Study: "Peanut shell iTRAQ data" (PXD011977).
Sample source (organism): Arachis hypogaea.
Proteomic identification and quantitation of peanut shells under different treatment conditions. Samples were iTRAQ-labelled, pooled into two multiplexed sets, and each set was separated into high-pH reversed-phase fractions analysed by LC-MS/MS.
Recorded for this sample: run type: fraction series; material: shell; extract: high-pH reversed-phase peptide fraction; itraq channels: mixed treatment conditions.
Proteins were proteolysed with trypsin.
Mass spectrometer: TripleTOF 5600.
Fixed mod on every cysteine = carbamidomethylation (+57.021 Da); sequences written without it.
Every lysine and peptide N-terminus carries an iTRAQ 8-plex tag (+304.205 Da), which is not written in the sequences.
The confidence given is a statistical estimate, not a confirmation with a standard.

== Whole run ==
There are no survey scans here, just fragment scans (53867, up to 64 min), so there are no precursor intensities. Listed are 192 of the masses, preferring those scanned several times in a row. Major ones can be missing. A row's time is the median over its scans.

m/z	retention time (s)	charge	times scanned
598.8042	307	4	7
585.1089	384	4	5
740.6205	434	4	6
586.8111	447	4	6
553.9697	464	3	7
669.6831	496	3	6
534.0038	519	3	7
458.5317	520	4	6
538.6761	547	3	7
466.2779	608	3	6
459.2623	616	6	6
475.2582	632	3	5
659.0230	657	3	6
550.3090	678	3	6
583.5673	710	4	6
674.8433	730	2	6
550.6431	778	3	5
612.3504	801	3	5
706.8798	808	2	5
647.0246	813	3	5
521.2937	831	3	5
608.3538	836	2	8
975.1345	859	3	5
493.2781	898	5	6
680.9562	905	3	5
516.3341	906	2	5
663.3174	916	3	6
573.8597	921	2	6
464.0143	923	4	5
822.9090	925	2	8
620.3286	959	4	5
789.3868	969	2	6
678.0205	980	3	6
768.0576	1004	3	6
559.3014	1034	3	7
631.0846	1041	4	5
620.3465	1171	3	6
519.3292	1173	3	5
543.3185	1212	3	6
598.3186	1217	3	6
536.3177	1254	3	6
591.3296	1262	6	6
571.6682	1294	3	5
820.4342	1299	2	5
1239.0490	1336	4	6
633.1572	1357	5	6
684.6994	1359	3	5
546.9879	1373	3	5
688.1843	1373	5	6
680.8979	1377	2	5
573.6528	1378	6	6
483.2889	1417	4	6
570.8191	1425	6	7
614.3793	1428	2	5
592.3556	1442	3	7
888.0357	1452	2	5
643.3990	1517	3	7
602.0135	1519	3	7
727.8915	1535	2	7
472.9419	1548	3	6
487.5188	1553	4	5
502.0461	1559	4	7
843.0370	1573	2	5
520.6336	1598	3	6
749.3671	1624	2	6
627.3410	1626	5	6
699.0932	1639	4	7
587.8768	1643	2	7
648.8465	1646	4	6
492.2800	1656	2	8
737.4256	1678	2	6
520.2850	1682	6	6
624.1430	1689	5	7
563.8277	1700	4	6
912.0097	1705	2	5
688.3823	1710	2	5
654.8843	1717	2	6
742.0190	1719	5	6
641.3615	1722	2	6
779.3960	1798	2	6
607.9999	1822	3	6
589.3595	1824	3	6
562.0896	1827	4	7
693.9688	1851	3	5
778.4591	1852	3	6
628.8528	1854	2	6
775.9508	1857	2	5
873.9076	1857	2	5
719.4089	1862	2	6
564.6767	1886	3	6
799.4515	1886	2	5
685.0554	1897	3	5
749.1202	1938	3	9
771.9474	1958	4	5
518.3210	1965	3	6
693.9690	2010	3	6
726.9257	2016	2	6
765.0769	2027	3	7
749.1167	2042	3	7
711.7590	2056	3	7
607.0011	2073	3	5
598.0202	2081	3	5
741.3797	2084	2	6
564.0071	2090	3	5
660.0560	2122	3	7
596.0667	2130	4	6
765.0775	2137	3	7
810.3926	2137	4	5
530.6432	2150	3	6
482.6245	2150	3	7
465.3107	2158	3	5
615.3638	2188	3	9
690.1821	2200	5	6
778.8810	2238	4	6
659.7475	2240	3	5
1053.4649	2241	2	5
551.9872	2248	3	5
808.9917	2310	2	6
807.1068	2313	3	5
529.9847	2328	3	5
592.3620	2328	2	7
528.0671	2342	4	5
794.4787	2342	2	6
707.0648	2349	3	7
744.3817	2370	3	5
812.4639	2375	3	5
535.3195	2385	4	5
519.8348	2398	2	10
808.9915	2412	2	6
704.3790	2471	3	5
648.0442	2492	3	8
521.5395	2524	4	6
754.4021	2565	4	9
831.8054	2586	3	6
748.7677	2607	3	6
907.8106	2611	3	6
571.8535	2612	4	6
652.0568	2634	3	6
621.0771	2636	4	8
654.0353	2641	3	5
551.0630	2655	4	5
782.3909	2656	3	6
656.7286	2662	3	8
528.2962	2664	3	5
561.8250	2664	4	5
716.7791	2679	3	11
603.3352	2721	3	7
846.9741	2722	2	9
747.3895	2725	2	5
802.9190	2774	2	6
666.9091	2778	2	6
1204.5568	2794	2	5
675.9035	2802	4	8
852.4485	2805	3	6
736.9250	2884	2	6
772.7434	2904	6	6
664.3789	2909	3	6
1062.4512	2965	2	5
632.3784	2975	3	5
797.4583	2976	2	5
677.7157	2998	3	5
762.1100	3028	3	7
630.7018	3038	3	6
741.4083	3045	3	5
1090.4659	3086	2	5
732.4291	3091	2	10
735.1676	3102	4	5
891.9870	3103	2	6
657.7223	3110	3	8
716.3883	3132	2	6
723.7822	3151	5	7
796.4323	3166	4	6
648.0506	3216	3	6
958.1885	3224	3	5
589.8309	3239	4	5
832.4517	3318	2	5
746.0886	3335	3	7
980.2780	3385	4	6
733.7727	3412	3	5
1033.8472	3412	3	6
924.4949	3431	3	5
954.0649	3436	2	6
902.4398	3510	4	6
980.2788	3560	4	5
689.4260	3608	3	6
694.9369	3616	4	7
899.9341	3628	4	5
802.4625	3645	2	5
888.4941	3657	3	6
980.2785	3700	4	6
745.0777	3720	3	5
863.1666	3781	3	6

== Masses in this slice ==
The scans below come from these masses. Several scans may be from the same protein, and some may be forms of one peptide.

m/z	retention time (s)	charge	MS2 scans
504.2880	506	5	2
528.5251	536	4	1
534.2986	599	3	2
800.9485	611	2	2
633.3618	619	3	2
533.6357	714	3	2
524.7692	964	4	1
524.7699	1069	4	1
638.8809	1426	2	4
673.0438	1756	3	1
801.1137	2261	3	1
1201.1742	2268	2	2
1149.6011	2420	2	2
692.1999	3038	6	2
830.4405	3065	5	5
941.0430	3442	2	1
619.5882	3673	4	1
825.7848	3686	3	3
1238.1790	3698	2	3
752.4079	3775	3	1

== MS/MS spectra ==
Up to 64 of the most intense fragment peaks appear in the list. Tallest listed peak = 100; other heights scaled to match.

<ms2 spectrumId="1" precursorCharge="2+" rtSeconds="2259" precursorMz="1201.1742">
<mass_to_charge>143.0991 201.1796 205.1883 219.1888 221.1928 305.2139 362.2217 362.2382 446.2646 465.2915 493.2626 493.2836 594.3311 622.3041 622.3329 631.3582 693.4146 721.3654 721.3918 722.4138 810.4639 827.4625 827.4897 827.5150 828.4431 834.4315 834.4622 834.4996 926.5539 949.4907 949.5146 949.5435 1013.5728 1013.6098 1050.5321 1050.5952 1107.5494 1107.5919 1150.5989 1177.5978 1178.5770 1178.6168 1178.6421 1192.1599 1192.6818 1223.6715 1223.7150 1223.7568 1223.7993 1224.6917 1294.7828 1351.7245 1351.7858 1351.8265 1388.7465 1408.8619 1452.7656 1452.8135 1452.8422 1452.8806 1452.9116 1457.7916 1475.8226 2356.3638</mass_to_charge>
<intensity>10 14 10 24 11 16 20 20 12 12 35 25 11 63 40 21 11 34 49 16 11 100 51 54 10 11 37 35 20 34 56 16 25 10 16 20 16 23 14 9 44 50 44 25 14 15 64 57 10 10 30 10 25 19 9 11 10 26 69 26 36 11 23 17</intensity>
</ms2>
What each peak is:
305.2139  whole tag
362.2382  b1
446.2646  y4
493.2836  b2
594.3311  a3
631.3582  y7
721.3918  b4
827.4625  y9
834.4622  b5
926.5539  y10
949.4907  b6
1013.5728  y11
1050.5321  b7
1107.5494  b8
1178.6168  b9
1192.1599  precursor-H2O^2
1223.7150  y13
1351.7858  y15
1388.7465  b11
1452.8135  y16
Best match: GMEVIDTGAPLSVPVGGATLGR (confidence 0.99)

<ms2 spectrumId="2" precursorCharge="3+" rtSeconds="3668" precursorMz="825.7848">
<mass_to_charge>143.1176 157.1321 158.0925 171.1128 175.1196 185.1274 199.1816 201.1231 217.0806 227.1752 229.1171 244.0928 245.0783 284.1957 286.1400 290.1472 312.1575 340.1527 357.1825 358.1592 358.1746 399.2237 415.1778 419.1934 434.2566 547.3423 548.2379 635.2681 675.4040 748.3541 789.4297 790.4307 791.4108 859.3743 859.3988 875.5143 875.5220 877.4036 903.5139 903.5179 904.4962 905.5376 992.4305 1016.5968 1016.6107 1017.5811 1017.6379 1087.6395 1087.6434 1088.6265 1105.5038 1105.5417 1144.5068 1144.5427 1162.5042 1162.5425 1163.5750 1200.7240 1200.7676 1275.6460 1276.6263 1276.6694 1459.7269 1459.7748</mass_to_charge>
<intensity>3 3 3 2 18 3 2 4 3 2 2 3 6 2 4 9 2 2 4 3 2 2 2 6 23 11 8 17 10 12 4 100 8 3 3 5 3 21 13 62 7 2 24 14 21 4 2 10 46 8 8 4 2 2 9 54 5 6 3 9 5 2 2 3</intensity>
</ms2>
What each peak is:
143.1176  LG-CO internal
158.0925  y1-NH3
171.1128  LG internal
175.1196  y1
199.1816  II-CO internal
201.1231  LS internal
227.1752  II internal
244.0928  QD internal
245.0783  DE internal
286.1400  GLD internal
290.1472  y2
357.1825  LQD internal
399.2237  LGLD internal
419.1934  y3
434.2566  b1
547.3423  b2
548.2379  y4
635.2681  y5
675.4040  b3
748.3541  y6
790.4307  b4
859.3743  y7-H2O
875.5220  a5
877.4036  y7
903.5139  b5
992.4305  y8
1016.5968  b6
1087.6395  b7
1105.5038  y9
1144.5068  y10-H2O
1162.5042  y10
1200.7240  b8
1459.7269  y13
Best match: ELQDIIAILGLDELSEEDR (confidence 0.99)

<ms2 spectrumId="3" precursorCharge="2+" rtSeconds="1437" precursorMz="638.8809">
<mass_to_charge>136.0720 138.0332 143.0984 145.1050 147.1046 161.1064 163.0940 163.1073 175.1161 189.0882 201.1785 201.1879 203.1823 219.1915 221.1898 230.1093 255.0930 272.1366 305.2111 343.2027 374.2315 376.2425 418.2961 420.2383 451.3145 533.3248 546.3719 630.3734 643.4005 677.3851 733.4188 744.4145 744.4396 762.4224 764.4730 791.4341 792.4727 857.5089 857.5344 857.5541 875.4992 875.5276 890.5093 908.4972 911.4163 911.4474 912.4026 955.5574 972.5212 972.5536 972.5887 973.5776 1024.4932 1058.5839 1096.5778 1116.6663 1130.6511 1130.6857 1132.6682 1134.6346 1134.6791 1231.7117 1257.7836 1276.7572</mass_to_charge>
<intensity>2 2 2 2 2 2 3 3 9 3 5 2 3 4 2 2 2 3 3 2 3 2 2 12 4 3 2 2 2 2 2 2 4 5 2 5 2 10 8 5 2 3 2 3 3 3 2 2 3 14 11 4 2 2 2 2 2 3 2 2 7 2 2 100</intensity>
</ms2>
What each peak is:
175.1161  y1
272.1366  y2-NH3
305.2111  whole tag
420.2383  b1
533.3248  b2
630.3734  precursor-NH3^2
643.4005  y5
744.4145  b4-H2O
744.4396  y6
762.4224  b4
857.5089  y7
875.5276  b5
1276.7572  precursor
Best match: DLTQLINR (confidence 0.99)

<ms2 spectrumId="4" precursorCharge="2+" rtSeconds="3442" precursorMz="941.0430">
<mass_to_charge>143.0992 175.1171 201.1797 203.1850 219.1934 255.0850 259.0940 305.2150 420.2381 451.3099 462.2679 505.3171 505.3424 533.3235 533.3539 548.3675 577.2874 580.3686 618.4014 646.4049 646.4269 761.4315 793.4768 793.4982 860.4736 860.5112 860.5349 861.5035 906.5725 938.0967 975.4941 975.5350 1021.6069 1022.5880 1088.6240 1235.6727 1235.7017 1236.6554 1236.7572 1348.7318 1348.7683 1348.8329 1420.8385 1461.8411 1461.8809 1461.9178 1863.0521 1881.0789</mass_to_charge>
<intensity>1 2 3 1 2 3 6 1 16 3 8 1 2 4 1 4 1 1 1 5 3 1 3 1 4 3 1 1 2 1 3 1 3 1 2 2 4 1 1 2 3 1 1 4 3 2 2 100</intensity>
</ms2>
What each peak is:
175.1171  y1
420.2381  b1
462.2679  y4
533.3235  b2
577.2874  y5
618.4014  a3
646.4049  b3
793.4768  b4
860.4736  y8
906.5725  b5
975.4941  y9
1021.6069  b6
1235.6727  y11
1348.7318  y12
1461.8411  y13
Best match: DLLFLDVALDSTVR (confidence 0.99)

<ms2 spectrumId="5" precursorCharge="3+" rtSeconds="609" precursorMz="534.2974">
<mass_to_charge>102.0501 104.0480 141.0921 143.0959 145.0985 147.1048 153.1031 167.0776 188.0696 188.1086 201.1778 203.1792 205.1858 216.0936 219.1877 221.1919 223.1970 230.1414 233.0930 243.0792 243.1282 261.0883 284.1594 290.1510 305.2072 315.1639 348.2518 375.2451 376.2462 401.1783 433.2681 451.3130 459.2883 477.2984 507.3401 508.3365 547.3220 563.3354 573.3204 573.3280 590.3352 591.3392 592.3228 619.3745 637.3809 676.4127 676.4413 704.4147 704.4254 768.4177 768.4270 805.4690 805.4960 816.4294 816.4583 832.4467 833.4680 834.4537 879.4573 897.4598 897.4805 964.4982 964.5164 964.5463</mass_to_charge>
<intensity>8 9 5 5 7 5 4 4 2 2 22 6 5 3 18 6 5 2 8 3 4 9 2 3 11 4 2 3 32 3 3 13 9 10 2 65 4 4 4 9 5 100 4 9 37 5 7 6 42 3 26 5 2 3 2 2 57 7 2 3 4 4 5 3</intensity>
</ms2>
What each peak is:
233.0930  EM-CO internal
243.0792  EM-H2O internal
261.0883  EM internal
348.2518  a1
376.2462  b1
451.3130  y1
459.2883  b2-H2O
477.2984  b2
508.3365  y2
563.3354  a3
573.3280  b3-H2O
591.3392  b3
619.3745  y3-H2O
637.3809  y3
704.4254  b4
768.4270  y4
805.4690  a5
816.4294  b5-NH3
833.4680  b5
879.4573  y5-H2O
897.4598  y5
964.5164  b6
Best match: ATNLEMEGK (confidence 0.99)

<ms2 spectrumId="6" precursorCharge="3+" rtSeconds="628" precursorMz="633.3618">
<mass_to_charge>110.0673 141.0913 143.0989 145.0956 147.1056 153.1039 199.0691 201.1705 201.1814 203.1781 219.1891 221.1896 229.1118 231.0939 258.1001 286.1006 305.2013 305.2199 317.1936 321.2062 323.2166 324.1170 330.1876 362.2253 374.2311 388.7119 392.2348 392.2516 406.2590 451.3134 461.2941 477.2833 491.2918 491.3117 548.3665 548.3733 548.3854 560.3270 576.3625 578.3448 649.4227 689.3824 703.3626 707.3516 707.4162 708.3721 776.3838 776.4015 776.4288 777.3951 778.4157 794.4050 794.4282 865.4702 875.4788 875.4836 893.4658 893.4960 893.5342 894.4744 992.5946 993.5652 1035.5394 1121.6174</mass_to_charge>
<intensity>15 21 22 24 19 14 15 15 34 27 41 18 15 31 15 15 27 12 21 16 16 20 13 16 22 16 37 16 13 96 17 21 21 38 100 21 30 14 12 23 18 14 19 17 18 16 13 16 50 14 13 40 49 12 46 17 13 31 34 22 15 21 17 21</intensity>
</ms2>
What each peak is:
392.2516  b1
451.3134  y1
491.3117  b2
548.3733  y2
560.3270  b3-H2O
578.3448  b3
649.4227  y3
689.3824  b4-H2O
776.4015  b5-H2O
794.4282  b5
875.4788  b6-H2O
893.4960  b6
1121.6174  b8
Best match: SVSESVVEQTPK (confidence 0.99)

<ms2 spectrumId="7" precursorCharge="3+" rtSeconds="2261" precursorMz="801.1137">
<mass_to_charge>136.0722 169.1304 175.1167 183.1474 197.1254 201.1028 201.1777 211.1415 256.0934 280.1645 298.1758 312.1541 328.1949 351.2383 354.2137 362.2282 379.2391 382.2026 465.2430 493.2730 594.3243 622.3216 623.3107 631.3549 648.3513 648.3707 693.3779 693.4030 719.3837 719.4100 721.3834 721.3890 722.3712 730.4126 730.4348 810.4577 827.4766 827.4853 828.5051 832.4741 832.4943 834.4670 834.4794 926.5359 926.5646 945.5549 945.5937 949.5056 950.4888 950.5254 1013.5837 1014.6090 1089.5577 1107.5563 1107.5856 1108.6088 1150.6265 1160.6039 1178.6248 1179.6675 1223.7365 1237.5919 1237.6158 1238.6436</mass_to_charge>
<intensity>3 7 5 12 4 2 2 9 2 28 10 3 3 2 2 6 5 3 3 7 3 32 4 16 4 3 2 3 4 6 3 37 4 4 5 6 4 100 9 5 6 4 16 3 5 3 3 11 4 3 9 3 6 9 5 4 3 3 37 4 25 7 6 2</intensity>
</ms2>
Same neutral mass as scan 1, in a different charge state and at about the same time. Shared peaks include that scan's b5, b6, b8, b9, y7, y9, y10 and y11.
What each peak is:
175.1167  y1
280.1645  PLS-H2O internal
298.1758  PLS internal
328.1949  y3-NH3
362.2282  b1
493.2730  b2
594.3243  a3
622.3216  b3
631.3549  y7
721.3834  b4
730.4126  y8
810.4577  y9-NH3
827.4766  y9
834.4670  b5
926.5359  y10
949.5056  b6
1013.5837  y11
1089.5577  b8-H2O
1107.5563  b8
1160.6039  b9-H2O
1178.6248  b9
Best match: GMEVIDTGAPLSVPVGGATLGR (confidence 0.99)

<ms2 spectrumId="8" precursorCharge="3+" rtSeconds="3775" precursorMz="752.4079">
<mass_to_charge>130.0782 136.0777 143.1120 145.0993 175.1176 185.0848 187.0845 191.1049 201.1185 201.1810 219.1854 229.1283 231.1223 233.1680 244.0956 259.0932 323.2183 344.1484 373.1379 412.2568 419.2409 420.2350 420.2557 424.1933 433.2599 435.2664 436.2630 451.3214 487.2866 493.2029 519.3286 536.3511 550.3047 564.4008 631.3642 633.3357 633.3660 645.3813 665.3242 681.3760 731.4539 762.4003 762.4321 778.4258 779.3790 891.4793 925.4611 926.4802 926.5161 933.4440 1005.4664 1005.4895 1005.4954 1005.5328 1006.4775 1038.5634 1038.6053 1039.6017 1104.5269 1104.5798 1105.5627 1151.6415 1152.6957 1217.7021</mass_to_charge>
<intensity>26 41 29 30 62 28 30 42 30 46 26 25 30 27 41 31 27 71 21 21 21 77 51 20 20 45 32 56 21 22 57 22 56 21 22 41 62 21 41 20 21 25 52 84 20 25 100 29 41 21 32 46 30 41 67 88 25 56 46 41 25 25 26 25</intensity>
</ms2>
What each peak is:
175.1176  y1
420.2350  b1
435.2664  y3
550.3047  y4
665.3242  y5
762.4003  b4
925.4611  y7
1005.4895  b6
1038.5634  y8
1104.5269  b7
1151.6415  y9
Best match: DVNEQDVLLFIDN[Deamidated]IFR (confidence 0.98)

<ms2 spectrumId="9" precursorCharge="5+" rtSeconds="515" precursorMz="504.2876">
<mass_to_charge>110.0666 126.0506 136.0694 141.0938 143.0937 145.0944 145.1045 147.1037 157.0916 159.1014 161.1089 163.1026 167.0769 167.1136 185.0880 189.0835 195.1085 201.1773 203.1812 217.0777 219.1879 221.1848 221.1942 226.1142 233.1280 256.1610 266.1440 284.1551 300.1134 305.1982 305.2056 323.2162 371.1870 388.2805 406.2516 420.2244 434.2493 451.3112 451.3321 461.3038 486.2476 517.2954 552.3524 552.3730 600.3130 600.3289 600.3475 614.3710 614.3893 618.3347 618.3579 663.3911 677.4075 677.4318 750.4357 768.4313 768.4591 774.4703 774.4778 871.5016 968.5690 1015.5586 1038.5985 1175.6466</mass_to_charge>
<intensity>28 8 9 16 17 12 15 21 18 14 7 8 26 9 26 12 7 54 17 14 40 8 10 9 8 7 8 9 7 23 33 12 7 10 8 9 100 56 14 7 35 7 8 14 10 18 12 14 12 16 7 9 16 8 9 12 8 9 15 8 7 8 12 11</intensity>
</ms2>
What each peak is:
284.1551  PSV internal
371.1870  PSVS internal
406.2516  a1
434.2493  b1
451.3112  y1
517.2954  y7-H2O^2
552.3524  y2
600.3289  b3-H2O
618.3347  b3
663.3911  y3-H2O
750.4357  y4-H2O
768.4313  y4
Best match: EPSVSETKPSVSETK (confidence 0.90)

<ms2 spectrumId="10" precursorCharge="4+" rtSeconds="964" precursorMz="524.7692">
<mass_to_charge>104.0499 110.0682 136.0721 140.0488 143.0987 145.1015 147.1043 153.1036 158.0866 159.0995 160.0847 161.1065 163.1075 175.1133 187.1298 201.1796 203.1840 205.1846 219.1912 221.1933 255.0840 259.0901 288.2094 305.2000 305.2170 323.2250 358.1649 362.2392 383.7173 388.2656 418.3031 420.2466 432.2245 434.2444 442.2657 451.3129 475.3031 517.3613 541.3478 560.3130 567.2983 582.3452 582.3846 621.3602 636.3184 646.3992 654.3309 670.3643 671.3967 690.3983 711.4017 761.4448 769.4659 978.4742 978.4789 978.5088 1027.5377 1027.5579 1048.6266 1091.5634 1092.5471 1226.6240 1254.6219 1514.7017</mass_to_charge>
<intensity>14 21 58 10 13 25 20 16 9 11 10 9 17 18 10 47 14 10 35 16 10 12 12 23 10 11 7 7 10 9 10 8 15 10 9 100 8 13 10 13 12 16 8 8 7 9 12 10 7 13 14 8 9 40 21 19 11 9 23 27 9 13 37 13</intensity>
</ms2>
What each peak is:
104.0499  imm(M)
432.2245  b5^2
451.3129  y1
711.4017  y3
978.4789  b6
1091.5634  b7
1226.6240  a8
1254.6219  b8
1514.7017  b10
Best match: TREGN[Deamidated]DLYMEMK (confidence 0.95)

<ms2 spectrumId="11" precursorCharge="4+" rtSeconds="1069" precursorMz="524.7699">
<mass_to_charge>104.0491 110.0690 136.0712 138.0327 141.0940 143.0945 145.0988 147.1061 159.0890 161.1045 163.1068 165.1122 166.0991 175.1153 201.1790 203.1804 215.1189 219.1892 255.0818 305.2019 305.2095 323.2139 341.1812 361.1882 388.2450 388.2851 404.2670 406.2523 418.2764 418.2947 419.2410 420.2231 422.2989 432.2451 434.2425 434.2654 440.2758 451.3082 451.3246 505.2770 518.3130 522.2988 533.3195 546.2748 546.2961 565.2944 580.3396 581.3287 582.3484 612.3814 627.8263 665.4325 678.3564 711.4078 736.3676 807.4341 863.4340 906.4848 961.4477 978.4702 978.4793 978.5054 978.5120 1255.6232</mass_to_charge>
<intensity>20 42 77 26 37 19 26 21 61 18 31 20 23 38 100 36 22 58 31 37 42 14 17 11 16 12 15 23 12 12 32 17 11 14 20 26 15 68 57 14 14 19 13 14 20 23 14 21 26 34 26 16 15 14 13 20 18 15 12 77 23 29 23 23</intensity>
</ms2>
Same precursor as scan 10, but 2 min later. Shared peaks include scan 10's b6, y1 and y3.
What each peak is:
406.2523  b1
451.3246  y1
546.2748  b7^2
582.3484  y2
627.8263  b8^2
711.4078  y3
961.4477  b6-NH3
978.4793  b6
Best match: TREGN[Deamidated]DLYMEMK (confidence 0.55)

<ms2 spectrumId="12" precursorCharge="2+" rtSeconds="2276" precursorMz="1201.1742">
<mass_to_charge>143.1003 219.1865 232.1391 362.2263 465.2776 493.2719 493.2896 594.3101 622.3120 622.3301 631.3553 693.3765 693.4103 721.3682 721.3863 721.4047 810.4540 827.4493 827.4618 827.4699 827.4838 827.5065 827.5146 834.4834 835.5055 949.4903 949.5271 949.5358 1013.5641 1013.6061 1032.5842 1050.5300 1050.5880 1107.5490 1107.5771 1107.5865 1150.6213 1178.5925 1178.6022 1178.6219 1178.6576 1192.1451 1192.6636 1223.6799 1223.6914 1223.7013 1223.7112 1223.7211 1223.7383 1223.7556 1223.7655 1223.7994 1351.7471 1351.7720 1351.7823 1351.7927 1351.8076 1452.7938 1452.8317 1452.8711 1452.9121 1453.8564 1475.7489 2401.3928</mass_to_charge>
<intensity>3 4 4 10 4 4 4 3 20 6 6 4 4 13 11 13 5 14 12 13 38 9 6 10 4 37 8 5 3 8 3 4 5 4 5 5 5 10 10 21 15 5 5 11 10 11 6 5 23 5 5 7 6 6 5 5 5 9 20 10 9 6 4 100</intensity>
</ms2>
Same precursor as scan 1 and at about the same time. The peaks in common include that scan's b7, b9, y7, y9, y11, y13, y15 and y16.
What each peak is:
232.1391  y2
465.2776  a2
493.2719  b2
622.3120  b3
631.3553  y7
721.3863  b4
810.4540  y9-NH3
827.4699  y9
834.4834  b5
949.4903  b6
1013.5641  y11
1050.5300  b7
1107.5771  b8
1178.6022  b9
1192.1451  precursor-H2O^2
1192.6636  precursor-NH3^2
1223.7112  y13
1351.7720  y15
1452.8317  y16
1475.7489  b12
Best match: GMEVIDTGAPLSVPVGGATLGR (confidence 0.99)

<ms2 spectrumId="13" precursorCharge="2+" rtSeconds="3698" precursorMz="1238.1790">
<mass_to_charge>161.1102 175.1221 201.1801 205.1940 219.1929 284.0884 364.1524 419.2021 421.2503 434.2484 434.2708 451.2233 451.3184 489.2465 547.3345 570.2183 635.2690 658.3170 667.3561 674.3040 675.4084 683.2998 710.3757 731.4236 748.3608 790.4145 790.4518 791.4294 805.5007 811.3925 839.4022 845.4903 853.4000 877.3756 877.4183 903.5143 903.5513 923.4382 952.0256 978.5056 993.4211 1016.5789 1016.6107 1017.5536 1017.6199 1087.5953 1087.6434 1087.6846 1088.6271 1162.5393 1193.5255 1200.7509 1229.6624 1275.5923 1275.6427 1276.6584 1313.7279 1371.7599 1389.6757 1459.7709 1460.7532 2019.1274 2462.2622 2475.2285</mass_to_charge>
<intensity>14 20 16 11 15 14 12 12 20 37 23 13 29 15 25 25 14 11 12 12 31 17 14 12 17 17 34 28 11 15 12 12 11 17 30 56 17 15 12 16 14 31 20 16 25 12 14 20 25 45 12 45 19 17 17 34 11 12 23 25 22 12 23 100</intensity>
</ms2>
Same neutral mass as scan 2, in a different charge state. Recurring here: scan 2's b3, b4, b5, b6, b7, y1, y5 and y6.
What each peak is:
175.1221  y1
434.2484  b1
547.3345  b2
635.2690  y5
675.4084  b3
748.3608  y6
790.4145  b4
877.3756  y7
903.5143  b5
1016.5789  b6
1087.6434  b7
1162.5393  y10
1229.6624  precursor-NH3^2
1275.5923  y11
Best match: ELQDIIAILGLDELSEEDR (confidence 0.99)

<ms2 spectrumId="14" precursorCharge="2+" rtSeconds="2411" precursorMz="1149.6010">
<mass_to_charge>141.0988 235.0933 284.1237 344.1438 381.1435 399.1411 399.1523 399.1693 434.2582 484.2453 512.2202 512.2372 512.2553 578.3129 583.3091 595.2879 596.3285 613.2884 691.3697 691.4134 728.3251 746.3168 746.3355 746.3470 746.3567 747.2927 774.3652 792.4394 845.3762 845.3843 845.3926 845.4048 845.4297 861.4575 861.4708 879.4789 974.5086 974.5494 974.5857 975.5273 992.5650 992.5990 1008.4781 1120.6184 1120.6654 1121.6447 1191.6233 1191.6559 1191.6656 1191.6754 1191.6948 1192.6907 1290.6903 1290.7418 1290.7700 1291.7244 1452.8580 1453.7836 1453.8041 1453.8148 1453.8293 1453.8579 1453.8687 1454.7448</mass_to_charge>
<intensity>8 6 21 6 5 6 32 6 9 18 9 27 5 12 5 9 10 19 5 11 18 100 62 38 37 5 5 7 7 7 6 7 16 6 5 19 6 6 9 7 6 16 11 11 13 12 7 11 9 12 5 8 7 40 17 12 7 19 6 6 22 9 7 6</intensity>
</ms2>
What each peak is:
235.0933  y2
284.1237  PAD internal
344.1438  DDL internal
399.1523  PADD internal
434.2582  b1
512.2372  PADDL internal
578.3129  b3
613.2884  PADDLT internal
746.3168  y7
792.4394  b5
845.3926  y8
861.4575  b6-H2O
879.4789  b6
974.5494  b7-H2O
992.5650  b7
1120.6184  b8
1191.6559  b9
1290.7418  b10
1453.7836  b11
Best match: EGSITSIQAVYVPADDLTD (confidence 0.99)

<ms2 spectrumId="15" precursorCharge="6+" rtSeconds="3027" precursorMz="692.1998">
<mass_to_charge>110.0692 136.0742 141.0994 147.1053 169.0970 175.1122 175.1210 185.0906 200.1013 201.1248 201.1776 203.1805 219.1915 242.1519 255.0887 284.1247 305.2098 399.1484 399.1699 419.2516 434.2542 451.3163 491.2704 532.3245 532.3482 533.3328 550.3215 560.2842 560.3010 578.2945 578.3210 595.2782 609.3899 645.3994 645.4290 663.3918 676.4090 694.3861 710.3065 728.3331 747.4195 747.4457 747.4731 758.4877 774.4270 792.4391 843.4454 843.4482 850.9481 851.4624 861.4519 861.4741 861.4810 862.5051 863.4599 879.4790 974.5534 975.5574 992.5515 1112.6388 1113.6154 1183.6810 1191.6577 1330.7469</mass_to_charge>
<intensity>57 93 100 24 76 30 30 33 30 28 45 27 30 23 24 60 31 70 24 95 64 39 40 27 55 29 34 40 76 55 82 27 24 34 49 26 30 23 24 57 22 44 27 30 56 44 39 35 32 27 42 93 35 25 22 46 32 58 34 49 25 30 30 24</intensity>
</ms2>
Compared with scan 14, the neutral mass is about 1849.97 Da heavier. The peaks in common include that scan's b1, b5, b6, b7 and b9.
What each peak is:
110.0692  imm(H)
136.0742  imm(Y)
175.1210  y1
284.1247  PAD internal
434.2542  b1
491.2704  b2
550.3215  a3
560.3010  b3-H2O
676.4090  y6
747.4457  y7
774.4270  b5-H2O
792.4391  b5
850.9481  y16^2
861.4519  b6-H2O
879.4790  b6
974.5534  b7-H2O
975.5574  y9
992.5515  b7
1191.6577  b9
Best match: EGSITSIQAVYVPADDLTDPAPATTFAHLDATTVLSR (confidence 0.90)

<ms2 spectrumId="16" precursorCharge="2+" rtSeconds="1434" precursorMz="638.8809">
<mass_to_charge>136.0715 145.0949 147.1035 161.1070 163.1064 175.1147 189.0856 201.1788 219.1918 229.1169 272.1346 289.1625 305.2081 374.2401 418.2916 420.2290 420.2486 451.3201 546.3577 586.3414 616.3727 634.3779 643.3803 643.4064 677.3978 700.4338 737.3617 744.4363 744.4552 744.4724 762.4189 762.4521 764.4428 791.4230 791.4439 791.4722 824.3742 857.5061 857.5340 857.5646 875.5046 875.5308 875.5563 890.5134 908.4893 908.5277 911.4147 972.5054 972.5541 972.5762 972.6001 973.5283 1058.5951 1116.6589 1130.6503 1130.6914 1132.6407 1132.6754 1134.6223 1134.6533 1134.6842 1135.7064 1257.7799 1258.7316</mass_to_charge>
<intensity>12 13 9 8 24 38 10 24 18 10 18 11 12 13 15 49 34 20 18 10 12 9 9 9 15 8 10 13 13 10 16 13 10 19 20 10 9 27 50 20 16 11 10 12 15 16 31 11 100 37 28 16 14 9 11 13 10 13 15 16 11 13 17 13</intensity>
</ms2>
What each peak is:
272.1346  y2-NH3
289.1625  y2
616.3727  b3-H2O
634.3779  b3
643.3803  y5
744.4363  y6
762.4189  b4
857.5061  b5-H2O
857.5340  y7
875.5046  b5
Best match: DLTQLINR (confidence 0.99)

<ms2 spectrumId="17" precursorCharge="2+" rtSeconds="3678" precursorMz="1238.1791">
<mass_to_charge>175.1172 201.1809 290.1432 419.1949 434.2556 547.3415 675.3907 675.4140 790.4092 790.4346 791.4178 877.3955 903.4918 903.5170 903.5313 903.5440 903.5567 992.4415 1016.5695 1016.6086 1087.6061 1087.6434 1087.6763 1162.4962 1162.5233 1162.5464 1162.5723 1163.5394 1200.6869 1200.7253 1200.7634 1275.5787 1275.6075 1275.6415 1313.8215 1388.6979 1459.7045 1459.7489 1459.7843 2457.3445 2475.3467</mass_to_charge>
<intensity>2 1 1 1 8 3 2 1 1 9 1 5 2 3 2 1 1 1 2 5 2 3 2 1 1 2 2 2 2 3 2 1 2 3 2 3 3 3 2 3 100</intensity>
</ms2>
The same precursor as scan 13 and at about the same time. Shared peaks include scan 13's b1, b2, b5, b7, y1, y7, y10 and y11.
What each peak is:
175.1172  y1
290.1432  y2
419.1949  y3
434.2556  b1
547.3415  b2
675.3907  b3
790.4346  b4
877.3955  y7
903.5170  b5
992.4415  y8
1016.6086  b6
1087.6434  b7
1162.5233  y10
1200.7253  b8
1275.6075  y11
1313.8215  b9
1388.6979  y12
1459.7489  y13
Best match: ELQDIIAILGLDELSEEDR (confidence 0.99)

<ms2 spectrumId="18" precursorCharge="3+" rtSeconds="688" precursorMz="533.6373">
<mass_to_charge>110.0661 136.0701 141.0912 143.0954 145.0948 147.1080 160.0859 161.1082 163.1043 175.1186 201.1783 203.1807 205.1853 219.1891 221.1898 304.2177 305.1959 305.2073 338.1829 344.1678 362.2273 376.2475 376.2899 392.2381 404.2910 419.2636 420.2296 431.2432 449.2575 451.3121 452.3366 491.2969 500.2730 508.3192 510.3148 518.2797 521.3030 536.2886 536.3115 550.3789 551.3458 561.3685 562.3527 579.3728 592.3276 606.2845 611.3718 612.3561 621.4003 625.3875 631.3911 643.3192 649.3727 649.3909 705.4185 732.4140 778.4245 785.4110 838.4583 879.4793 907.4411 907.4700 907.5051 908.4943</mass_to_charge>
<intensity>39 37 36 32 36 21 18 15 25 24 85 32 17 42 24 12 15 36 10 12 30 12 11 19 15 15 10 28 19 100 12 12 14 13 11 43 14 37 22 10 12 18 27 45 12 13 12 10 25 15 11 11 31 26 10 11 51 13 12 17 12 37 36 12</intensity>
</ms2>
What each peak is:
305.2073  whole tag
362.2273  b1
431.2432  b2-H2O
449.2575  b2
451.3121  y1
518.2797  b3-H2O
536.2886  b3
562.3527  y2-NH3
579.3728  y2
649.3909  b4
778.4245  b5
907.4700  b6
Best match: GSSLEEIQK (confidence 0.90)

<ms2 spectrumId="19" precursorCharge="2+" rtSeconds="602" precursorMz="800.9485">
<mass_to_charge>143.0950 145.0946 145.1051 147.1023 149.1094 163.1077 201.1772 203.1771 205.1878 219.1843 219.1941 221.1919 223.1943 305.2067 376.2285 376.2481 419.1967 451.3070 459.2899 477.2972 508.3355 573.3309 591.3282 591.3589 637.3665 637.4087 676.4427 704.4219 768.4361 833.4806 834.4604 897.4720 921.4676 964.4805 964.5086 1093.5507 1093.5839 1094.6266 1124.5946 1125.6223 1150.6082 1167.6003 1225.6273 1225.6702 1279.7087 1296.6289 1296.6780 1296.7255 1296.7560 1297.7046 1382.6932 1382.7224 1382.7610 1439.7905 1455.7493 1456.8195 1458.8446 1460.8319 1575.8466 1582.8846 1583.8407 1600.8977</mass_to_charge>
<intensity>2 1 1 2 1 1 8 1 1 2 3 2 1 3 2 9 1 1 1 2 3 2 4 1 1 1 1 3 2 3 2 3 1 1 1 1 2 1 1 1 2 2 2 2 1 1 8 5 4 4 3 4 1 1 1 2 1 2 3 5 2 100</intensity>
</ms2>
Same neutral mass as scan 5, in a different charge state and at about the same time. The peaks in common include scan 5's b1, b2, b4, b5, b6, y2, y4 and y5.
What each peak is:
376.2481  b1
459.2899  b2-H2O
477.2972  b2
508.3355  y2
573.3309  b3-H2O
704.4219  b4
768.4361  y4
833.4806  b5
897.4720  y5
964.5086  b6
1093.5507  b7
1124.5946  y7
1225.6273  y8
Best match: ATNLEMEGK (confidence 0.90)

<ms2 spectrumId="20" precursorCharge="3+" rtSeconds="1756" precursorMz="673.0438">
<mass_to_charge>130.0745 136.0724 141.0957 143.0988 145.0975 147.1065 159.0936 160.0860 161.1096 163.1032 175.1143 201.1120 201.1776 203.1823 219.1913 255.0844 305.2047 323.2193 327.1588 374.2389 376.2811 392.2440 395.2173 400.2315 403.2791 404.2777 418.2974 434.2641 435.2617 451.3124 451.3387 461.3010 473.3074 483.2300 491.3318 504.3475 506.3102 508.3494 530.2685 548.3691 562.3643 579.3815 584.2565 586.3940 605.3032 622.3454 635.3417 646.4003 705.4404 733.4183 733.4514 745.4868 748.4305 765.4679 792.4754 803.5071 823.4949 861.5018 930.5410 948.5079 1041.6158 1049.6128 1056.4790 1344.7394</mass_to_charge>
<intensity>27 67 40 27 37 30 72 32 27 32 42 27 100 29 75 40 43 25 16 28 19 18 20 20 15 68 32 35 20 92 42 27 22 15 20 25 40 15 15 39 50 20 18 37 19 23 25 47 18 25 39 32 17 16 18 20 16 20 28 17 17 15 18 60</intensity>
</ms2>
What each peak is: -
Best match: no confident match

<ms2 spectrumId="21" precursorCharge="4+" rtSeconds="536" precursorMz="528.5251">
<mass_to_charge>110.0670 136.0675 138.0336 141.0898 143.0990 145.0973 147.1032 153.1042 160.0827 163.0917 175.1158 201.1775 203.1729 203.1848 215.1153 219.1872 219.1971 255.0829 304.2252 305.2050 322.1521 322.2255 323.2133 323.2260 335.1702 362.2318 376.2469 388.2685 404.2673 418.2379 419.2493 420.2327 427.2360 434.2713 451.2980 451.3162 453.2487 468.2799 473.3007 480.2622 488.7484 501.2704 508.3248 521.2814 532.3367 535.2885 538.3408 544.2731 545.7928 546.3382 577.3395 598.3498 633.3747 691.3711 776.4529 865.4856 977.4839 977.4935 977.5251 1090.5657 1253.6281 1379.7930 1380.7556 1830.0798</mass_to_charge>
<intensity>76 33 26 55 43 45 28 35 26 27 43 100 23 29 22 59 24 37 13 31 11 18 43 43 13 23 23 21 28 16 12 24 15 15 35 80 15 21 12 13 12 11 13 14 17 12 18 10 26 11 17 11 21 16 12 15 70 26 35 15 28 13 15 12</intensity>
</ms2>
What each peak is:
451.3162  y1
545.7928  b7^2
598.3498  y2
977.4935  b6
1090.5657  b7
1253.6281  b8
Best match: TREGNDLYMEM[Oxidation]K (confidence 0.85)

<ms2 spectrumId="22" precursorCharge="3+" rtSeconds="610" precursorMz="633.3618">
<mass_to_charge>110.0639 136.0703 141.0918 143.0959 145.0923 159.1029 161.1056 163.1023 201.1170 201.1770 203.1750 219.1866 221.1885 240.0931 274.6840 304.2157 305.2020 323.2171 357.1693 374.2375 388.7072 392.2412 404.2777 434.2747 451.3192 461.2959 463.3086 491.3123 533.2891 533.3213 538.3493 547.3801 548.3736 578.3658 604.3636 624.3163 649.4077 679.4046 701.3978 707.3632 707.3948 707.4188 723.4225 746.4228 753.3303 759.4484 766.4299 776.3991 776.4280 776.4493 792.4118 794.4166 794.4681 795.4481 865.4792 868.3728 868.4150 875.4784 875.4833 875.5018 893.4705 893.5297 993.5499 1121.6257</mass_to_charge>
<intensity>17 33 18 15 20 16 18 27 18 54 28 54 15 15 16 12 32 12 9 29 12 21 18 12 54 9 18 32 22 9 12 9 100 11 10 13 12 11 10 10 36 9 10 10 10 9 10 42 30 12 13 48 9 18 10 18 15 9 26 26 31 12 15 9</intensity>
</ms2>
The same precursor as scan 6 and at about the same time. Recurring here: scan 6's b1, b2, b5, y1, y2 and y3.
What each peak is:
274.6840  y2^2
392.2412  b1
451.3192  y1
491.3123  b2
548.3736  y2
649.4077  y3
707.3948  b4
776.3991  b5-H2O
794.4166  b5
875.4784  b6-H2O
893.4705  b6
Best match: SVSESVVEQTPK (confidence 0.99)

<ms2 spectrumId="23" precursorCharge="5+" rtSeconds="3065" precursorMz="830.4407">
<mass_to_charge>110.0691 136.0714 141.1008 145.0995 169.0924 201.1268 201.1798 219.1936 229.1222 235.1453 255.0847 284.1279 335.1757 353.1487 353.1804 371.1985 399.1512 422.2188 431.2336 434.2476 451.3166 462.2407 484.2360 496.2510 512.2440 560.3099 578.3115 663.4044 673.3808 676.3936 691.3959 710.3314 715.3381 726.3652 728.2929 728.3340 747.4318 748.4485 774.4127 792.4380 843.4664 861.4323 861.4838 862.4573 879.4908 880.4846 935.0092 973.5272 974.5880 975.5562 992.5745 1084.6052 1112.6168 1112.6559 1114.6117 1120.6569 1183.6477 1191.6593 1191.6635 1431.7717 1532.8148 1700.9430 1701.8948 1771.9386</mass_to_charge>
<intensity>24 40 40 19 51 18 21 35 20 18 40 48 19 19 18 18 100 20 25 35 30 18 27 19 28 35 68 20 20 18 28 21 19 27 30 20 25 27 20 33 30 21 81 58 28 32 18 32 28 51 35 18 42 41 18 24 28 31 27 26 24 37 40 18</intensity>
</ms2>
Same neutral mass as scan 15, at another charge. Recurring here: that scan's b1, b5, b9, y6, y7 and y9.
What each peak is:
110.0691  imm(H)
284.1279  PAD internal
399.1512  PADD internal
431.2336  YVPA internal
434.2476  b1
578.3115  b3
663.4044  a4
673.3808  b4-H2O
676.3936  y6
691.3959  b4
747.4318  y7
792.4380  b5
862.4573  y8
935.0092  y18^2
975.5562  y9
992.5745  b7
1112.6168  y10
1183.6477  y11
1191.6593  b9
1431.7717  y13
1532.8148  y14
1771.9386  y17
Best match: EGSITSIQAVYVPADDLTDPAPATTFAHLDATTVLSR (confidence 0.90)

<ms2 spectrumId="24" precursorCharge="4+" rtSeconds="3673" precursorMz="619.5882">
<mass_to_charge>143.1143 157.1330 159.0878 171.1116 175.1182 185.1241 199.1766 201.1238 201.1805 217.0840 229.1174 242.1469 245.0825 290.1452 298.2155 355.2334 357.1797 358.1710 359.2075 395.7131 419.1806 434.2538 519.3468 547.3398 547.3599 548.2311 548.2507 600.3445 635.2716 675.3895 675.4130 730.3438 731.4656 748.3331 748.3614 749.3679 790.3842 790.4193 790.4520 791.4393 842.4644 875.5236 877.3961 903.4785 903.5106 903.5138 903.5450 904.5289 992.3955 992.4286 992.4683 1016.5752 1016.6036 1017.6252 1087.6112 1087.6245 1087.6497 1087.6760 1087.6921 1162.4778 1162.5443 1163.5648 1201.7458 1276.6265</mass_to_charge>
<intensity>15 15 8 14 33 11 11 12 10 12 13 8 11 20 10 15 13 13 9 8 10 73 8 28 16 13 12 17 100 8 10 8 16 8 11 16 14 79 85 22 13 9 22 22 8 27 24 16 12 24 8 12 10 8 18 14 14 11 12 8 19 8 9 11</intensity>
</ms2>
The same neutral mass as scan 2, at another charge and at about the same time. The peaks in common include scan 2's b6, b7, y1, y2, y4, y5, y7 and y8.
What each peak is:
171.1116  LG internal
175.1182  y1
201.1238  LS internal
229.1174  DI internal
290.1452  y2
355.2334  AILG internal
419.1806  y3
434.2538  b1
519.3468  a2
547.3398  b2
548.2311  y4
635.2716  y5
675.3895  b3
730.3438  y6-H2O
748.3331  y6
790.4193  b4
877.3961  y7
903.5106  b5
992.4286  y8
1016.6036  b6
1087.6245  b7
1162.5443  y10
Best match: ELQDIIAILGLDELSEEDR (confidence 0.99)

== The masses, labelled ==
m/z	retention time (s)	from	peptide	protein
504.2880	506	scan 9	EPSVSETKPSVSETK	Uncharacterized protein (A0A444ZVR5)
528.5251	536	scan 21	TREGNDLYMEM[Oxidation]K	atpB
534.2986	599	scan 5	ATNLEMEGK	atpB
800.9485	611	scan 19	ATNLEMEGK	atpB
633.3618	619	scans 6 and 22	SVSESVVEQTPK	Uncharacterized protein (A0A444ZVR5)
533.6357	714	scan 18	GSSLEEIQK	Uncharacterized protein (A0A444ZVR5)
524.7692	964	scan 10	TREGN[Deamidated]DLYMEMK	atpB
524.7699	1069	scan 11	TREGN[Deamidated]DLYMEMK (uncertain)	atpB, if the peptide is right
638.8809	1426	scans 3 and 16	DLTQLINR	Uncharacterized protein (A0A444ZVR5)
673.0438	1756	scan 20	unassigned	-
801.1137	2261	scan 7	GMEVIDTGAPLSVPVGGATLGR	atpB
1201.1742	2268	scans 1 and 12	GMEVIDTGAPLSVPVGGATLGR	atpB
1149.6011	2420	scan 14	EGSITSIQAVYVPADDLTD	atpB
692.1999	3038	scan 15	EGSITSIQAVYVPADDLTDPAPATTFAHLDATTVLSR	atpB
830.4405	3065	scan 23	EGSITSIQAVYVPADDLTDPAPATTFAHLDATTVLSR	atpB
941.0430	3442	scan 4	DLLFLDVALDSTVR	Uncharacterized protein (A0A444ZVR5)
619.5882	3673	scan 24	ELQDIIAILGLDELSEEDR	atpB
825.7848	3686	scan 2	ELQDIIAILGLDELSEEDR	atpB
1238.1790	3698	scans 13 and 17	ELQDIIAILGLDELSEEDR	atpB
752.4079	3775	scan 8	DVNEQDVLLFIDN[Deamidated]IFR	atpB

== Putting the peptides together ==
- Scans 1, 2, 5, 7, 8, 10, 12, 13, 14, 15, 17, 19, 21, 23 and 24: 7 peptides of ATP synthase subunit beta, chloroplastic (atpB, A0A191UJ49). These scans cover residues 88-109, 206-217, 262-277, 318-354, 400-418 and 487-495 of its 498 residues. Scan 11 may belong here too.
- Scans 3, 4, 6, 9, 16, 18 and 22: 5 peptides of Uncharacterized protein (Ahy_B03g062802, A0A444ZVR5). These scans cover residues 286-300, 346-354, 386-393, 402-413 and 868-881 of its 1479 residues.